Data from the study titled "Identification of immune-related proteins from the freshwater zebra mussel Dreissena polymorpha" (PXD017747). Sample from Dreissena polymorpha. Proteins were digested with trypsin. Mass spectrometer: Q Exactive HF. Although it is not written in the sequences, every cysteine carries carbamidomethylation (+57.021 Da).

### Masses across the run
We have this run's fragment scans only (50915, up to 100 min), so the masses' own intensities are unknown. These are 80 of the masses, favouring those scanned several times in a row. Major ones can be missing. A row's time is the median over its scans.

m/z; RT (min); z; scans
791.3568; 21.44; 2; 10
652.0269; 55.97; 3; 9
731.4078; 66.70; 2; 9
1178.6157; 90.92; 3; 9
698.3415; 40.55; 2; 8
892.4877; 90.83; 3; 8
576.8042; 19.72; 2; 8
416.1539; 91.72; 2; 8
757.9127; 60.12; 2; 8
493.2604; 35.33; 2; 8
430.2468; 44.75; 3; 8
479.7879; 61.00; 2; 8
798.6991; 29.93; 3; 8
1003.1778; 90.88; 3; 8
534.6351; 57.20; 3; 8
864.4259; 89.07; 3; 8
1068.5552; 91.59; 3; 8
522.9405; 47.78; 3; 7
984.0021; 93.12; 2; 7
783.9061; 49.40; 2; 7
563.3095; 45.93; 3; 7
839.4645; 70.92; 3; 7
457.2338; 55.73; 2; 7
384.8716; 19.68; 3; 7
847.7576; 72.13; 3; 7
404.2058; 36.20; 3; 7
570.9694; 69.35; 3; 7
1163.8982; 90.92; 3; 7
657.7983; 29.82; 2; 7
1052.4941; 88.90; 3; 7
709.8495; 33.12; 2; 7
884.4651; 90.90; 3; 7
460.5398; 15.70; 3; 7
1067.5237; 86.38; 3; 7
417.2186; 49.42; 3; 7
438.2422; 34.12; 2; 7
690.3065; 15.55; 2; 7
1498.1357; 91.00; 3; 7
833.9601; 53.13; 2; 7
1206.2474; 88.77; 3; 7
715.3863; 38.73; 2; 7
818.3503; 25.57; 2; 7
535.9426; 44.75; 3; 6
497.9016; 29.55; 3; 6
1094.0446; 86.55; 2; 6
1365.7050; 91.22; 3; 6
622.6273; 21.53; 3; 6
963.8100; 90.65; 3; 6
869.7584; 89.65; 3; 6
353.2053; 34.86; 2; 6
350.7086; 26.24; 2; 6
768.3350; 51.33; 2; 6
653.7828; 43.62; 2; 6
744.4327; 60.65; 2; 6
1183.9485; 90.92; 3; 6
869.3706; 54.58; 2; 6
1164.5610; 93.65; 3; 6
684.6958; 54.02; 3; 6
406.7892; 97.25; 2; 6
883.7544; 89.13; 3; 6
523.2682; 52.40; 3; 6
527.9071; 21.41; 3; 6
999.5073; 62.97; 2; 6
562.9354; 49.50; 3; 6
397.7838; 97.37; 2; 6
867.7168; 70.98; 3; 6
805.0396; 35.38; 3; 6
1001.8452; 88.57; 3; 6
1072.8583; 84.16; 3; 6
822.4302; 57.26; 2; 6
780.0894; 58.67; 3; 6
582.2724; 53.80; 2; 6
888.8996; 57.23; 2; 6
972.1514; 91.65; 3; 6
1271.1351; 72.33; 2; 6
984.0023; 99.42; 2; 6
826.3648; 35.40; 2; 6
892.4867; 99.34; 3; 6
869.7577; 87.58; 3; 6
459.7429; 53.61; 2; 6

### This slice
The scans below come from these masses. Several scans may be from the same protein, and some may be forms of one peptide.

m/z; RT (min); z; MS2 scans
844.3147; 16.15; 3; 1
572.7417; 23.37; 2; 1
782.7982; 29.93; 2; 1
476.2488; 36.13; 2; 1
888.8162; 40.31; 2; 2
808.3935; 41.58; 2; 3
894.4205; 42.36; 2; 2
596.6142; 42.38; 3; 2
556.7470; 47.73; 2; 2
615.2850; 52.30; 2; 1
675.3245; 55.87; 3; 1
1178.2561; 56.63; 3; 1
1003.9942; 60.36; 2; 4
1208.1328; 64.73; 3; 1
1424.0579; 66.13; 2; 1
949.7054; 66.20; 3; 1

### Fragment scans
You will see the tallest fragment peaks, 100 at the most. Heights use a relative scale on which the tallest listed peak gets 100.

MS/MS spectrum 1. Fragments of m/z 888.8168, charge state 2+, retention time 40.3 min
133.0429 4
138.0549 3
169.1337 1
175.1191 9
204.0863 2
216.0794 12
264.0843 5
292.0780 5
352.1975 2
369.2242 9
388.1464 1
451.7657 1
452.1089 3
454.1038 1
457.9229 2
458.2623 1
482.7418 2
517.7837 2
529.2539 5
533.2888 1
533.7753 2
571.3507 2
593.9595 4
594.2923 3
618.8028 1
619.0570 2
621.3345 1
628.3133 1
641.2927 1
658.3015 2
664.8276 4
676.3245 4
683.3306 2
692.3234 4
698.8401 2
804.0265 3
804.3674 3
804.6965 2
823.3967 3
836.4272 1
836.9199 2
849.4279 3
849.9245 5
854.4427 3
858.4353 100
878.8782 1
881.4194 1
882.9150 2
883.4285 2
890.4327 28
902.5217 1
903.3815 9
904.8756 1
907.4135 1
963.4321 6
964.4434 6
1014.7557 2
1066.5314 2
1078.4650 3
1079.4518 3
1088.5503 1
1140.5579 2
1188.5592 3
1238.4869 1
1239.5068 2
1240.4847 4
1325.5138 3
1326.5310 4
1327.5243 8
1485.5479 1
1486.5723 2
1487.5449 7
Ions assigned: 133.0429 (a1), 175.1191 (y1), 264.0843 (a2), 292.0780 (b2), 352.1975 (y3-NH3), 369.2242 (y3), 452.1089 (b3), 529.2539 (y4), 658.3015 (y5), 963.4321 (y8), 964.4434 (y8 isotope), 1078.4650 (y9), 1238.4869 (y10), 1325.5138 (y11), 1485.5479 (y12)
Proposed sequence: CMCSCDGTFECPPR
Posterior probability: 99%
Protein: Uncharacterized protein (DPMN_031324, A0A9D4RH80)

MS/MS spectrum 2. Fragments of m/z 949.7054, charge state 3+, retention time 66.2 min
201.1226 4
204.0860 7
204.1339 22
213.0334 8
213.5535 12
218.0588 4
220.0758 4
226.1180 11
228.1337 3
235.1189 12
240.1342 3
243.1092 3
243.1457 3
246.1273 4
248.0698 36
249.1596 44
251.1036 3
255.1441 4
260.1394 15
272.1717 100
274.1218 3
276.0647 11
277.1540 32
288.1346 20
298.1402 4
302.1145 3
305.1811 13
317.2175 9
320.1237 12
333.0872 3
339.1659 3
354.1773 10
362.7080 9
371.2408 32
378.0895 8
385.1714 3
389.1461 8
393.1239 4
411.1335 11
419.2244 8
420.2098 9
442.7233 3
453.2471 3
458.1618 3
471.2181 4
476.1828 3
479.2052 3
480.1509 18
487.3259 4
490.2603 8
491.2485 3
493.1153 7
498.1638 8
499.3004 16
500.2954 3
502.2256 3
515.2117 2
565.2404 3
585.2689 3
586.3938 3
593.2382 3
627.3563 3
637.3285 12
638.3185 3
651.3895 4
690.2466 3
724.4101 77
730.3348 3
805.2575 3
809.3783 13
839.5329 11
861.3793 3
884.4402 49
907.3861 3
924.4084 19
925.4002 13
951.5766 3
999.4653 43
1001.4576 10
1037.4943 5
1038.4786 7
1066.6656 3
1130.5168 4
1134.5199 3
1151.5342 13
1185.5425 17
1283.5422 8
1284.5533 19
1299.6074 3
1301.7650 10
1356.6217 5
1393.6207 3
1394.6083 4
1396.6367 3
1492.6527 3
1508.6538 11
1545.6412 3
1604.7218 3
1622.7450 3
Ions assigned: 201.1226 (int. SI), 218.0588 (int. CG), 220.0758 (a2), 226.1180 (int. PQ), 228.1337 (int. QV), 246.1273 (int. CI-CO), 248.0698 (b2), 251.1036 (int. YS), 255.1441 (y2-NH3), 272.1717 (y2), 274.1218 (int. CI), 276.0647 (int. DC), 302.1145 (int. WD), 333.0872 (int. GCD), 354.1773 (int. PQQ), 362.7080 (y6^2), 371.2408 (y3), 378.0895 (int. CGC), 389.1461 (int. IDC), 393.1239 (b3-H2O), 411.1335 (b3), 442.7233 (y7^2), 453.2471 (int. PQQV), 476.1828 (int. SIDC), 480.1509 (b4-H2O), 493.1153 (int. CGCD), 498.1638 (b4), 499.3004 (y4), 593.2382 (b5-H2O), 627.3563 (y5), 724.4101 (y6), 884.4402 (y7), 999.4653 (y8), 1185.5425 (y9), 1356.6217 (y11)
Proposed sequence: SCYSIDCICGCDGNWDCPQQVPR
Posterior probability: 99%
Protein: Uncharacterized protein (DPMN_031324, A0A9D4RH80)
Probably co-isolated: TWMCTEQKYDTVPHVQPGVVGILGK, charge 3, m/z 948.48; its peaks: 204.1339 (y2), 288.1346 (b2), 317.2175 (y3), 487.3259 (y5), 586.3938 (y6), 839.5329 (y9), 1066.6656 (y11)

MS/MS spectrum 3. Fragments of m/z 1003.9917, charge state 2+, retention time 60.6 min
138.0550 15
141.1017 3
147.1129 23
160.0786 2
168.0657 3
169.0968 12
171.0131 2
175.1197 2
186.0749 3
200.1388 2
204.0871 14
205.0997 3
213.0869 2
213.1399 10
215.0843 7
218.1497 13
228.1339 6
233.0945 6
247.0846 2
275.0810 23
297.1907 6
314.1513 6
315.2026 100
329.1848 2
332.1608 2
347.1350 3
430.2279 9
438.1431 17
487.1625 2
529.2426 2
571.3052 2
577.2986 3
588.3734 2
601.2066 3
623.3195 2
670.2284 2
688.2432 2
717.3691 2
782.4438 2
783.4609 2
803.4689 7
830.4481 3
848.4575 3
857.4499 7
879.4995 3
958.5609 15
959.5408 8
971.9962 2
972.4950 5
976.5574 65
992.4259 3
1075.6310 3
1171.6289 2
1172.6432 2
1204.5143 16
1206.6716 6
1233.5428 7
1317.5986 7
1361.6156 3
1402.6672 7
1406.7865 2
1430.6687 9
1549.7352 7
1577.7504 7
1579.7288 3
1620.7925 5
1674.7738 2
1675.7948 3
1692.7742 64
Ions assigned: 141.1017 (int. PA-CO), 147.1129 (y1), 169.0968 (int. PA), 200.1388 (y2-H2O), 205.0997 (a2), 213.0869 (int. PD), 215.0843 (b2-H2O), 218.1497 (y2), 228.1339 (int. VQ), 233.0945 (b2), 297.1907 (y3-H2O), 314.1513 (b3-H2O), 315.2026 (y3), 332.1608 (b3), 430.2279 (y4), 577.2986 (y5), 803.4689 (y7), 992.4259 (b8), 1171.6289 (y10), 1204.5143 (b10), 1317.5986 (b11), 1430.6687 (b12), 1577.7504 (b13), 1674.7738 (b14-H2O), 1675.7948 (y14), 1692.7742 (b14)
Proposed sequence: MTVQTCDRPDLIFDPAK
Posterior probability: 99%
Protein: Uncharacterized protein (DPMN_031324, A0A9D4RH80)

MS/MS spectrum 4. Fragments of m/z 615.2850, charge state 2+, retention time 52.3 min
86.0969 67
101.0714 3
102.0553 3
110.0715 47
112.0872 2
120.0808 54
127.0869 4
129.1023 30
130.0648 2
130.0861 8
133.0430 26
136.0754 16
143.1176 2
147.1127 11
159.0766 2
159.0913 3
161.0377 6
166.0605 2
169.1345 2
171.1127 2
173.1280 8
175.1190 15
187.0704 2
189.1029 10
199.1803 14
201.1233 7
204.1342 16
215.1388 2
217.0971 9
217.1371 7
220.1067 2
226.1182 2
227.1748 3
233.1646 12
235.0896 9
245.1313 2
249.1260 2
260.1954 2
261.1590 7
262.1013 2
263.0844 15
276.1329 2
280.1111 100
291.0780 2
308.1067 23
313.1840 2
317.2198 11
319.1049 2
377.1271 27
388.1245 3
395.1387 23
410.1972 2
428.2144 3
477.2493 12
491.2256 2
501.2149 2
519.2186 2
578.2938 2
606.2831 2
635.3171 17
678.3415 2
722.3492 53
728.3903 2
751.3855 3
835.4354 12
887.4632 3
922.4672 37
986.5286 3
Ions assigned: 86.0969 (immonium L/I), 120.0808 (immonium F), 129.1023 (y1-H2O), 130.0861 (y1-NH3), 133.0430 (a1), 143.1176 (int. LG-CO), 147.1127 (y1), 159.0766 (int. GT), 171.1127 (int. LG), 173.1280 (int. SI-CO), 201.1233 (int. SI), 204.1342 (y2), 280.1111 (a2), 308.1067 (b2), 317.2198 (y3), 319.1049 (int. GTC), 377.1271 (b3-H2O), 395.1387 (b3), 477.2493 (y4), 578.2938 (y5), 606.2831 (precursor-H2O^2), 635.3171 (y6), 722.3492 (y7), 835.4354 (y8), 922.4672 (y9)
Proposed sequence: CFSISGTCLGK
Posterior probability: 99%
Protein: Uncharacterized protein (DPMN_031324, A0A9D4RH80)

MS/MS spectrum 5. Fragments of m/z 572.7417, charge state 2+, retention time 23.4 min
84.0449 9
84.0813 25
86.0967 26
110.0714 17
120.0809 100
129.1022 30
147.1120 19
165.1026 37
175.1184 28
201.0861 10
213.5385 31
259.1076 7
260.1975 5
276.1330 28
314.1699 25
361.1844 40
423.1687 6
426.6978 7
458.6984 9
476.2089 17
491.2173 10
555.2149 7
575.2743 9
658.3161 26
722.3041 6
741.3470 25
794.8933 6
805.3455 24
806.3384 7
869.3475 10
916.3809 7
Ions assigned: 84.0449 (immonium E-H2O), 120.0809 (immonium F), 175.1184 (y1), 259.1076 (b2-NH3), 276.1330 (b2), 361.1844 (y3), 423.1687 (b3), 476.2089 (y4), 575.2743 (y5), 658.3161 (y6-CH4SO), 805.3455 (y7-CH4SO), 869.3475 (y7)
Proposed sequence: FQM[Oxidation]M[Oxidation]VDGER
Posterior probability: 99%
Protein: Uncharacterized protein (DPMN_031324, A0A9D4RH80)

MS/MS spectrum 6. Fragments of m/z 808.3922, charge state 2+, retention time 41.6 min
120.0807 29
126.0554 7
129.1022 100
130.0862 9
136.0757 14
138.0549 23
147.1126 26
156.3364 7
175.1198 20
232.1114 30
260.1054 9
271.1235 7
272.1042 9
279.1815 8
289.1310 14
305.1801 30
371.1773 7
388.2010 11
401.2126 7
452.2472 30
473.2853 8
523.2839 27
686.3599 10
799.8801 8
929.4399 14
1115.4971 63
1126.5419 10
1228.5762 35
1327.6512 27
Ions assigned: 120.0807 (immonium F), 129.1022 (y1-H2O), 130.0862 (y1-NH3), 136.0757 (immonium Y), 147.1126 (y1), 232.1114 (int. CV-CO), 260.1054 (int. CV), 271.1235 (b2-H2O), 272.1042 (b2-NH3), 289.1310 (b2), 305.1801 (y3), 371.1773 (b3-NH3), 388.2010 (b3), 452.2472 (y4), 523.2839 (y5), 686.3599 (y6), 799.8801 (precursor-NH3^2), 929.4399 (y8), 1115.4971 (y10), 1228.5762 (y11), 1327.6512 (y12)
Proposed sequence: KCVIGENEYAFGTK
Posterior probability: 99%
Protein: Uncharacterized protein (DPMN_031324, A0A9D4RH80)

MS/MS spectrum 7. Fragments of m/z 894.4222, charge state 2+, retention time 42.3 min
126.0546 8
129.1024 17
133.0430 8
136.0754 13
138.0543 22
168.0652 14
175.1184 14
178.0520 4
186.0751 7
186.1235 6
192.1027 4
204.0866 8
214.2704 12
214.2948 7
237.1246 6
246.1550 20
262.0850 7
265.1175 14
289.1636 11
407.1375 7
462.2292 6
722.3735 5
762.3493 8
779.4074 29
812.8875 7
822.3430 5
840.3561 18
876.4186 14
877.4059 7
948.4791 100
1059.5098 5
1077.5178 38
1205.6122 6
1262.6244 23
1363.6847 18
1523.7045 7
Ions assigned: 133.0430 (immonium C(cam)), 136.0754 (immonium Y), 175.1184 (y1), 186.1235 (int. GK), 237.1246 (a2), 246.1550 (y2), 262.0850 (int. TC), 265.1175 (b2), 407.1375 (b3-H2O), 462.2292 (y4), 722.3735 (y6), 762.3493 (y13^2), 812.8875 (y14^2), 822.3430 (b7-H2O), 840.3561 (b7), 948.4791 (y8), 1059.5098 (y9-H2O), 1077.5178 (y9), 1205.6122 (y10), 1262.6244 (y11), 1363.6847 (y12), 1523.7045 (y13)
Proposed sequence: YTCTGKEPEFLSEAR
Posterior probability: 90%
Protein: Uncharacterized protein (DPMN_031324, A0A9D4RH80)

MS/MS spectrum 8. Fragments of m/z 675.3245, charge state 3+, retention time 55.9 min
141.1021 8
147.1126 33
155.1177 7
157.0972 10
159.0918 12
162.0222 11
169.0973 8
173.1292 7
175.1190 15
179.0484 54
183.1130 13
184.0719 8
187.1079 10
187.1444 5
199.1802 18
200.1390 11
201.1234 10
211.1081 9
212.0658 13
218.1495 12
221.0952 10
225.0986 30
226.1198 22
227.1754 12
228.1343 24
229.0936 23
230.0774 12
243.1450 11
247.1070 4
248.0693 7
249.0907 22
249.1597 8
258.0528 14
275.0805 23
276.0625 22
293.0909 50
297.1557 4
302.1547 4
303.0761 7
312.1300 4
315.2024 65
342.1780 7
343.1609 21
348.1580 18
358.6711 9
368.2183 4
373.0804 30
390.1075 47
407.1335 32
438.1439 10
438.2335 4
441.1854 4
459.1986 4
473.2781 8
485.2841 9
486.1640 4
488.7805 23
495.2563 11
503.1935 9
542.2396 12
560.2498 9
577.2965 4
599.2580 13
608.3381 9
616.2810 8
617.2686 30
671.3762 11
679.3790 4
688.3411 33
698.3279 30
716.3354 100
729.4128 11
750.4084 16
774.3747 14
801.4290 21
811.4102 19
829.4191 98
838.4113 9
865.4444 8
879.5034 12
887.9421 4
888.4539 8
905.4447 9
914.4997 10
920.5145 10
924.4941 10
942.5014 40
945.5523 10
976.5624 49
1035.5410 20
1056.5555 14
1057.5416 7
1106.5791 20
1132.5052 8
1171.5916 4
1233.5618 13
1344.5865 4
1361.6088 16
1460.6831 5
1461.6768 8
Ions assigned: 147.1126 (y1), 200.1390 (y2-H2O), 201.1234 (y2-NH3), 218.1495 (y2), 221.0952 (a2), 249.0907 (b2), 315.2024 (y3), 348.1580 (b3), 577.2965 (y5), 774.3747 (y13^2), 838.4113 (y14^2), 887.9421 (y15^2)
Proposed sequence: M[Oxidation]TVQTCDRPDLIFDPAK with an M+1 precursor
Posterior probability: 70%
Not ruled out: other - 30%
Protein: Uncharacterized protein (DPMN_031324, A0A9D4RH80), if the peptide is right

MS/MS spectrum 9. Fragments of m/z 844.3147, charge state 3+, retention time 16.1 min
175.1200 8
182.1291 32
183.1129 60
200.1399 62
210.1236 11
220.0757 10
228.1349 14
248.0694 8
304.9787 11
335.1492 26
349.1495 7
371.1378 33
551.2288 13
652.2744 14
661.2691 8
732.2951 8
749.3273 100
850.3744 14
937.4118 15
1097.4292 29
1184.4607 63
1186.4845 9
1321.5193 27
Ions assigned: 175.1200 (y1), 200.1399 (a2), 210.1236 (b2-H2O), 220.0757 (int. CS-CO), 228.1349 (b2), 248.0694 (int. CS), 335.1492 (y2), 371.1378 (b3-NH3), 551.2288 (y4), 652.2744 (y5), 661.2691 (y11^2), 732.2951 (y6-NH3), 749.3273 (y6), 850.3744 (y7), 937.4118 (y8), 1097.4292 (y9), 1184.4607 (y10), 1321.5193 (y11)
Proposed sequence: QVCSCNCNGEHSCSTPTSECR with an M+1 precursor
Posterior probability: 85%
Not ruled out: QVCSCNCN[Deamidated]GEHSCSTPTSECR - 10%
The extra dalton could be deamidation or an isotope peak.
Protein: Uncharacterized protein (DPMN_031324, A0A9D4RH80)

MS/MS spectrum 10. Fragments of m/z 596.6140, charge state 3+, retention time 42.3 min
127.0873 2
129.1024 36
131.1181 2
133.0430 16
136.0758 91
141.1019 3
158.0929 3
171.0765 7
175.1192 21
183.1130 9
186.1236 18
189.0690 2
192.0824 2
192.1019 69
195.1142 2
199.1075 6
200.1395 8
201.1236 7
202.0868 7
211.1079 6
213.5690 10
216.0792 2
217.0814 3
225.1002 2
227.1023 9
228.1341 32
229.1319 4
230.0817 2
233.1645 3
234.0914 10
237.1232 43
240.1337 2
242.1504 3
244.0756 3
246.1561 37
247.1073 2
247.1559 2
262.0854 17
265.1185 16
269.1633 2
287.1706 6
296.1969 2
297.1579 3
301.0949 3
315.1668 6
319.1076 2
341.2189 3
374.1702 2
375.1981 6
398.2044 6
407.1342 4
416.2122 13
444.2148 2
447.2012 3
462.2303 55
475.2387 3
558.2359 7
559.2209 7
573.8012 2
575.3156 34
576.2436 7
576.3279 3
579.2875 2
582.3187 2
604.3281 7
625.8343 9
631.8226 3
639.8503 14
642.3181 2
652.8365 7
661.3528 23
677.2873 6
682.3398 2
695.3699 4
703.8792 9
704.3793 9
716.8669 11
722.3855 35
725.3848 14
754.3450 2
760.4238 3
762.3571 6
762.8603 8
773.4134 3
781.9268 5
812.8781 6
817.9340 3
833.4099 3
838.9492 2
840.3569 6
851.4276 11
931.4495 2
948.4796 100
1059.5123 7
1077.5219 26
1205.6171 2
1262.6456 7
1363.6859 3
The same neutral mass as scan 7, in a different charge state and at about the same time. Shared peaks include that scan's y6, y8, y9, y10, y11, y12, y13^2 and y14^2.
Ions assigned: 133.0430 (immonium C(cam)), 136.0758 (immonium Y), 158.0929 (y1-NH3), 175.1192 (y1), 183.1130 (int. LS-H2O), 186.1236 (int. GK), 199.1075 (int. EP-CO), 201.1236 (int. LS), 217.0814 (int. SE), 227.1023 (int. EP), 229.1319 (y2-NH3), 234.0914 (int. TC-CO), 237.1232 (a2), 244.0756 (int. TC-H2O), 246.1561 (y2), 247.1073 (b2-H2O), 262.0854 (int. TC), 265.1185 (b2), 269.1633 (int. TGK-H2O), 287.1706 (int. TGK), 297.1579 (int. GKE-H2O), 301.0949 (int. CTG-H2O), 315.1668 (int. GKE), 319.1076 (int. CTG), 374.1702 (int. PEF), 375.1981 (y3), 407.1342 (b3-H2O), 416.2122 (int. TGKE), 447.2012 (int. CTGK), 462.2303 (y4), 575.3156 (y5), 631.8226 (y11^2), 682.3398 (y12^2), 704.3793 (y6-H2O), 722.3855 (y6), 762.3571 (y13^2), 762.8603 (y13^2 isotope), 812.8781 (y14^2), 833.4099 (y7-H2O), 840.3569 (b7), 851.4276 (y7), 931.4495 (y8-NH3), 948.4796 (y8), 1059.5123 (y9-H2O), 1077.5219 (y9), 1205.6171 (y10), 1262.6456 (y11), 1363.6859 (y12)
Proposed sequence: YTCTGKEPEFLSEAR
Posterior probability: 99%
Protein: Uncharacterized protein (DPMN_031324, A0A9D4RH80)

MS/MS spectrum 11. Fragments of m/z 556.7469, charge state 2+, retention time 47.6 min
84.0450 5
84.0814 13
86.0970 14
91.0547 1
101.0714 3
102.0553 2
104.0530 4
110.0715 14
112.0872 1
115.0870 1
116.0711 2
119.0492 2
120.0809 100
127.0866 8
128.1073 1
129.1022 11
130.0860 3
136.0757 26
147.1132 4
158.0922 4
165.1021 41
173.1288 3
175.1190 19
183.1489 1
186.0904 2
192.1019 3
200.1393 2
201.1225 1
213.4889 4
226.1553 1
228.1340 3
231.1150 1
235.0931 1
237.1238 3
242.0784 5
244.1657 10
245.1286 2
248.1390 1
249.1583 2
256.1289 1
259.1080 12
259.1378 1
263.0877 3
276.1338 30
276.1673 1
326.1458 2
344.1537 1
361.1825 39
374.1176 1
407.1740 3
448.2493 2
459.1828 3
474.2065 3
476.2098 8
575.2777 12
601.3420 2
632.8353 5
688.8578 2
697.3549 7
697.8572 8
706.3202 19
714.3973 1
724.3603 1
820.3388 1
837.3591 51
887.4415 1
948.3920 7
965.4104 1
Against scan 5, this peptide measures about 31.99 Da lighter. Recurring here: that scan's b2, y1, y3, y4 and y5. Moved by the same mass: that scan's y7 to 837.3591.
Ions assigned: 84.0450 (immonium E-H2O), 101.0714 (immonium Q), 102.0553 (immonium E), 104.0530 (immonium M), 112.0872 (immonium R-NH3), 120.0809 (immonium F), 158.0922 (y1-NH3), 175.1190 (y1), 231.1150 (int. MV), 235.0931 (int. MM-CO), 248.1390 (a2), 259.1080 (b2-NH3), 263.0877 (int. MM), 276.1338 (b2), 344.1537 (y3-NH3), 361.1825 (y3), 407.1740 (b3), 459.1828 (y4-NH3), 474.2065 (y8-H2O^2), 476.2098 (y4), 575.2777 (y5), 706.3202 (y6), 820.3388 (y7-NH3), 837.3591 (y7), 948.3920 (y8-NH3), 965.4104 (y8)
Proposed sequence: FQMMVDGER
Posterior probability: 99%
Protein: Uncharacterized protein (DPMN_031324, A0A9D4RH80)

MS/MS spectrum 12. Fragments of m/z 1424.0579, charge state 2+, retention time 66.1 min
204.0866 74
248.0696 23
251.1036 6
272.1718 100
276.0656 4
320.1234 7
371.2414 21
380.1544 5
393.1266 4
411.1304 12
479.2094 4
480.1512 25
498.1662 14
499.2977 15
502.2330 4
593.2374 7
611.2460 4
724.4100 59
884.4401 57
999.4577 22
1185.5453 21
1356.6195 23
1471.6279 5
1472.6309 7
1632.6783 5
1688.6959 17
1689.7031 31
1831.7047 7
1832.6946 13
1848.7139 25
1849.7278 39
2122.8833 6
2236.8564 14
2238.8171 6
Same neutral mass as scan 2, in a different charge state and at about the same time. Recurring here: that scan's y2, y3, y4, y6, y7, y8, y9 and y11.
Ions assigned: 248.0696 (b2), 251.1036 (int. YS), 272.1718 (y2), 276.0656 (int. DC), 371.2414 (y3), 393.1266 (b3-H2O), 411.1304 (b3), 479.2094 (int. YSID), 480.1512 (b4-H2O), 498.1662 (b4), 499.2977 (y4), 502.2330 (int. IDCI), 593.2374 (b5-H2O), 611.2460 (b5), 724.4100 (y6), 884.4401 (y7), 999.4577 (y8), 1185.5453 (y9), 1356.6195 (y11), 1471.6279 (y12), 1472.6309 (y12 isotope), 1688.6959 (y14), 1689.7031 (y14 isotope), 1831.7047 (y15-NH3), 1832.6946 (y15-NH3 isotope), 1848.7139 (y15), 1849.7278 (y15 isotope), 2236.8564 (y18)
Proposed sequence: SCYSIDCICGCDGNWDCPQQVPR
Posterior probability: 99%
Protein: Uncharacterized protein (DPMN_031324, A0A9D4RH80)

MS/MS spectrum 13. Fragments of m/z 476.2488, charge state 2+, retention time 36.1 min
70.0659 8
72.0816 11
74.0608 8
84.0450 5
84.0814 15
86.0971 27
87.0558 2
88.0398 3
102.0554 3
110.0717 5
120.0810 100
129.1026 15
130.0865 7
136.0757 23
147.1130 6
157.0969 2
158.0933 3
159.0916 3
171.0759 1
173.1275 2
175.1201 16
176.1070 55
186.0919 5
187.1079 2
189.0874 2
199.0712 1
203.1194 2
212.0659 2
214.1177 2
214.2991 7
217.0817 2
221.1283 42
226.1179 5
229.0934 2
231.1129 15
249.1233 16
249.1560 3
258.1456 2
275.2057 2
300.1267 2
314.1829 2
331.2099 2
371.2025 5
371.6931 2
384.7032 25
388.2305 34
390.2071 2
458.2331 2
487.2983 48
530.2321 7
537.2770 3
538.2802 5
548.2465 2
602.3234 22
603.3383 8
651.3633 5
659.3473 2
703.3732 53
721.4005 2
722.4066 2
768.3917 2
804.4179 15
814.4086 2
Ions assigned: 72.0816 (immonium V), 74.0608 (immonium T), 88.0398 (immonium D), 120.0810 (immonium F), 129.1026 (int. VG-CO), 157.0969 (int. VG), 158.0933 (y1-NH3), 175.1201 (y1), 189.0874 (int. TD-CO), 199.0712 (int. TD-H2O), 214.1177 (int. VGG), 217.0817 (int. TD), 221.1283 (a2), 231.1129 (b2-H2O), 249.1233 (b2), 314.1829 (y3-NH3), 331.2099 (y3), 371.2025 (y4-NH3), 388.2305 (y4), 487.2983 (y5), 602.3234 (y6), 703.3732 (y7), 804.4179 (y8)
Proposed sequence: FTTDVGGVR
Posterior probability: 99%
Protein: Uncharacterized protein (DPMN_031324, A0A9D4RH80)

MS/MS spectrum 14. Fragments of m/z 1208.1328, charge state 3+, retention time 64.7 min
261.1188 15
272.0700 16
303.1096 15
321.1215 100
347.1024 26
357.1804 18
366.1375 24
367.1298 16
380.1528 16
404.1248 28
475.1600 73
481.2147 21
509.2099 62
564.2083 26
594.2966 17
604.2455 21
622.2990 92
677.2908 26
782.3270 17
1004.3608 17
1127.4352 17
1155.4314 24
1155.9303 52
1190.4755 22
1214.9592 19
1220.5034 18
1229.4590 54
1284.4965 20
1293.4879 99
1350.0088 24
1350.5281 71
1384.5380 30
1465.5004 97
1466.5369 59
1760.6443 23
Ions assigned: 303.1096 (y3-H2O), 321.1215 (y3), 347.1024 (int. GEC), 404.1248 (int. GGEC), 481.2147 (a5), 509.2099 (b5), 564.2083 (y6), 594.2966 (a6), 622.2990 (b6), 677.2908 (y7), 782.3270 (b7), 1004.3608 (b17^2), 1127.4352 (y30^3), 1155.4314 (b21^2), 1155.9303 (b21^2 isotope), 1190.4755 (b10), 1284.4965 (b23-H2O^2), 1293.4879 (b23^2), 1350.0088 (b24^2), 1350.5281 (b11), 1384.5380 (b25-H2O^2), 1465.5004 (b12), 1760.6443 (b15)
Proposed sequence: GNAEHLCTCFCDGTHSCTGSGFEISCLGGECAA
Posterior probability: 90%
Protein: Uncharacterized protein (DPMN_031324, A0A9D4RH80)

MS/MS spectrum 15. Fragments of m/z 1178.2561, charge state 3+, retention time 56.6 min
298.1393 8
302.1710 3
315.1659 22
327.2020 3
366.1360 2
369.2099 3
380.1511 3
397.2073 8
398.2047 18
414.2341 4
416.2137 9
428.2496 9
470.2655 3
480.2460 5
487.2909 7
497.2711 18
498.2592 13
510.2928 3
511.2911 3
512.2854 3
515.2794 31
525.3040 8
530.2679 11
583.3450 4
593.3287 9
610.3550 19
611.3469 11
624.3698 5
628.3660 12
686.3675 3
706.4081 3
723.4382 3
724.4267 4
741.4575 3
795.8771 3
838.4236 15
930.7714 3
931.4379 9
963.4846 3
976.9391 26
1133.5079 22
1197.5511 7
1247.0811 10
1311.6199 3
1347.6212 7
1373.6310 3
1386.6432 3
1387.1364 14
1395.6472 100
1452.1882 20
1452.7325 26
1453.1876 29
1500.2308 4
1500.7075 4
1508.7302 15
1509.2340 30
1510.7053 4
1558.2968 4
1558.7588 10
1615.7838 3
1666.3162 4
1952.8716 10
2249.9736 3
Ions assigned: 298.1393 (int. PAE), 302.1710 (b3), 315.1659 (int. VTN), 327.2020 (int. NVL), 397.2073 (int. PAEV), 398.2047 (b4-H2O), 414.2341 (int. VTNV), 416.2137 (b4), 428.2496 (int. TNVL), 487.2909 (a5), 497.2711 (b5-H2O), 498.2592 (b5-NH3), 515.2794 (b5), 525.3040 (int. PAEVK), 530.2679 (y5), 610.3550 (b6-H2O), 611.3469 (b6-NH3), 624.3698 (b12-H2O^2), 628.3660 (b6), 686.3675 (y6), 723.4382 (b7-H2O), 724.4267 (b7-NH3), 741.4575 (b7), 795.8771 (y14^2), 976.9391 (y17^2), 1133.5079 (y20^2), 1197.5511 (y21^2), 1247.0811 (y22^2), 1311.6199 (y23^2), 1386.6432 (y25-H2O^2), 1387.1364 (y25-NH3^2), 1395.6472 (y25^2), 1452.1882 (y26^2), 1500.2308 (y27-NH3^2), 1508.7302 (y27^2), 1509.2340 (y27^2 isotope), 1952.8716 (y17)
Proposed sequence: TVTNVLLPAEVKPTDTCTPCYVAGQERPGNSR with an M+2 precursor
Posterior probability: 90%
Protein: Uncharacterized protein (DPMN_031324, A0A9D4RH80)

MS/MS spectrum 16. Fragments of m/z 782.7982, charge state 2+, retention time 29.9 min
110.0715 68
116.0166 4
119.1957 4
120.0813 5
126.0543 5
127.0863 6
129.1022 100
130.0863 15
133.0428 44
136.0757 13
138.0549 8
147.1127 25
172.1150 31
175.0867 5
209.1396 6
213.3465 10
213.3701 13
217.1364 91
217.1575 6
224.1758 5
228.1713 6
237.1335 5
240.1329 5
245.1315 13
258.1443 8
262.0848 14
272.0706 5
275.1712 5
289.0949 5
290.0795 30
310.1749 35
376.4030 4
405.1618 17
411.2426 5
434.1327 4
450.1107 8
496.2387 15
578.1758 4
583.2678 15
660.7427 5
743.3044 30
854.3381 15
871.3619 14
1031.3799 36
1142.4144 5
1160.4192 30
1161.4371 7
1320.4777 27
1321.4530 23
Ions assigned: 129.1022 (y1-H2O), 130.0863 (y1-NH3), 133.0428 (immonium C(cam)), 136.0757 (immonium Y), 147.1127 (y1), 217.1364 (a2), 245.1315 (b2), 262.0848 (int. CE-CO), 272.0706 (int. CE-H2O), 289.0949 (int. CQ), 290.0795 (int. CE), 310.1749 (y2), 405.1618 (b3), 434.1327 (int. CSGE), 450.1107 (int. CEC), 496.2387 (y4), 583.2678 (y5), 660.7427 (y10^2), 743.3044 (y6), 854.3381 (y7-NH3), 871.3619 (y7), 1031.3799 (y8), 1142.4144 (y9-H2O), 1160.4192 (y9), 1320.4777 (y10)
Proposed sequence: MLCECQCSGEYK
Posterior probability: 99%
Protein: Uncharacterized protein (DPMN_031324, A0A9D4RH80)

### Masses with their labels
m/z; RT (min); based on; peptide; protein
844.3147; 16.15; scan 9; QVCSCNCNGEHSCSTPTSECR with an M+1 precursor; Uncharacterized protein (A0A9D4RH80)
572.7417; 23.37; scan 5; FQM[Oxidation]M[Oxidation]VDGER; Uncharacterized protein (A0A9D4RH80)
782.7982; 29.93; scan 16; MLCECQCSGEYK; Uncharacterized protein (A0A9D4RH80)
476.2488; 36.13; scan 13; FTTDVGGVR; Uncharacterized protein (A0A9D4RH80)
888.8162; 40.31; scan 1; CMCSCDGTFECPPR; Uncharacterized protein (A0A9D4RH80)
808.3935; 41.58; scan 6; KCVIGENEYAFGTK; Uncharacterized protein (A0A9D4RH80)
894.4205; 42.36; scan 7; YTCTGKEPEFLSEAR; Uncharacterized protein (A0A9D4RH80)
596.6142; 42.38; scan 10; YTCTGKEPEFLSEAR; Uncharacterized protein (A0A9D4RH80)
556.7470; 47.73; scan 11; FQMMVDGER; Uncharacterized protein (A0A9D4RH80)
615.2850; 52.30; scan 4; CFSISGTCLGK; Uncharacterized protein (A0A9D4RH80)
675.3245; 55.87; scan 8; M[Oxidation]TVQTCDRPDLIFDPAK with an M+1 precursor (uncertain); Uncharacterized protein (A0A9D4RH80), if the peptide is right
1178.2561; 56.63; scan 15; TVTNVLLPAEVKPTDTCTPCYVAGQERPGNSR with an M+2 precursor; Uncharacterized protein (A0A9D4RH80)
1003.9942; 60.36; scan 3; MTVQTCDRPDLIFDPAK; Uncharacterized protein (A0A9D4RH80)
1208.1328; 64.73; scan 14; GNAEHLCTCFCDGTHSCTGSGFEISCLGGECAA; Uncharacterized protein (A0A9D4RH80)
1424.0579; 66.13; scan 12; SCYSIDCICGCDGNWDCPQQVPR; Uncharacterized protein (A0A9D4RH80)
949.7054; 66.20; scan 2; SCYSIDCICGCDGNWDCPQQVPR; Uncharacterized protein (A0A9D4RH80)

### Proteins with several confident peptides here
- Scans 1, 2, 3, 4, 5, 6, 7, 9, 10, 11, 12, 13, 14, 15 and 16: 12 peptides of Uncharacterized protein (DPMN_031324, A0A9D4RH80). These scans cover residues 2205-2237, 2277-2287, 2419-2448, 2513-2533, 2539-2570, 2576-2613, 2744-2774 and 2779-2792 of its 3067 residues. Scan 8 may belong here too.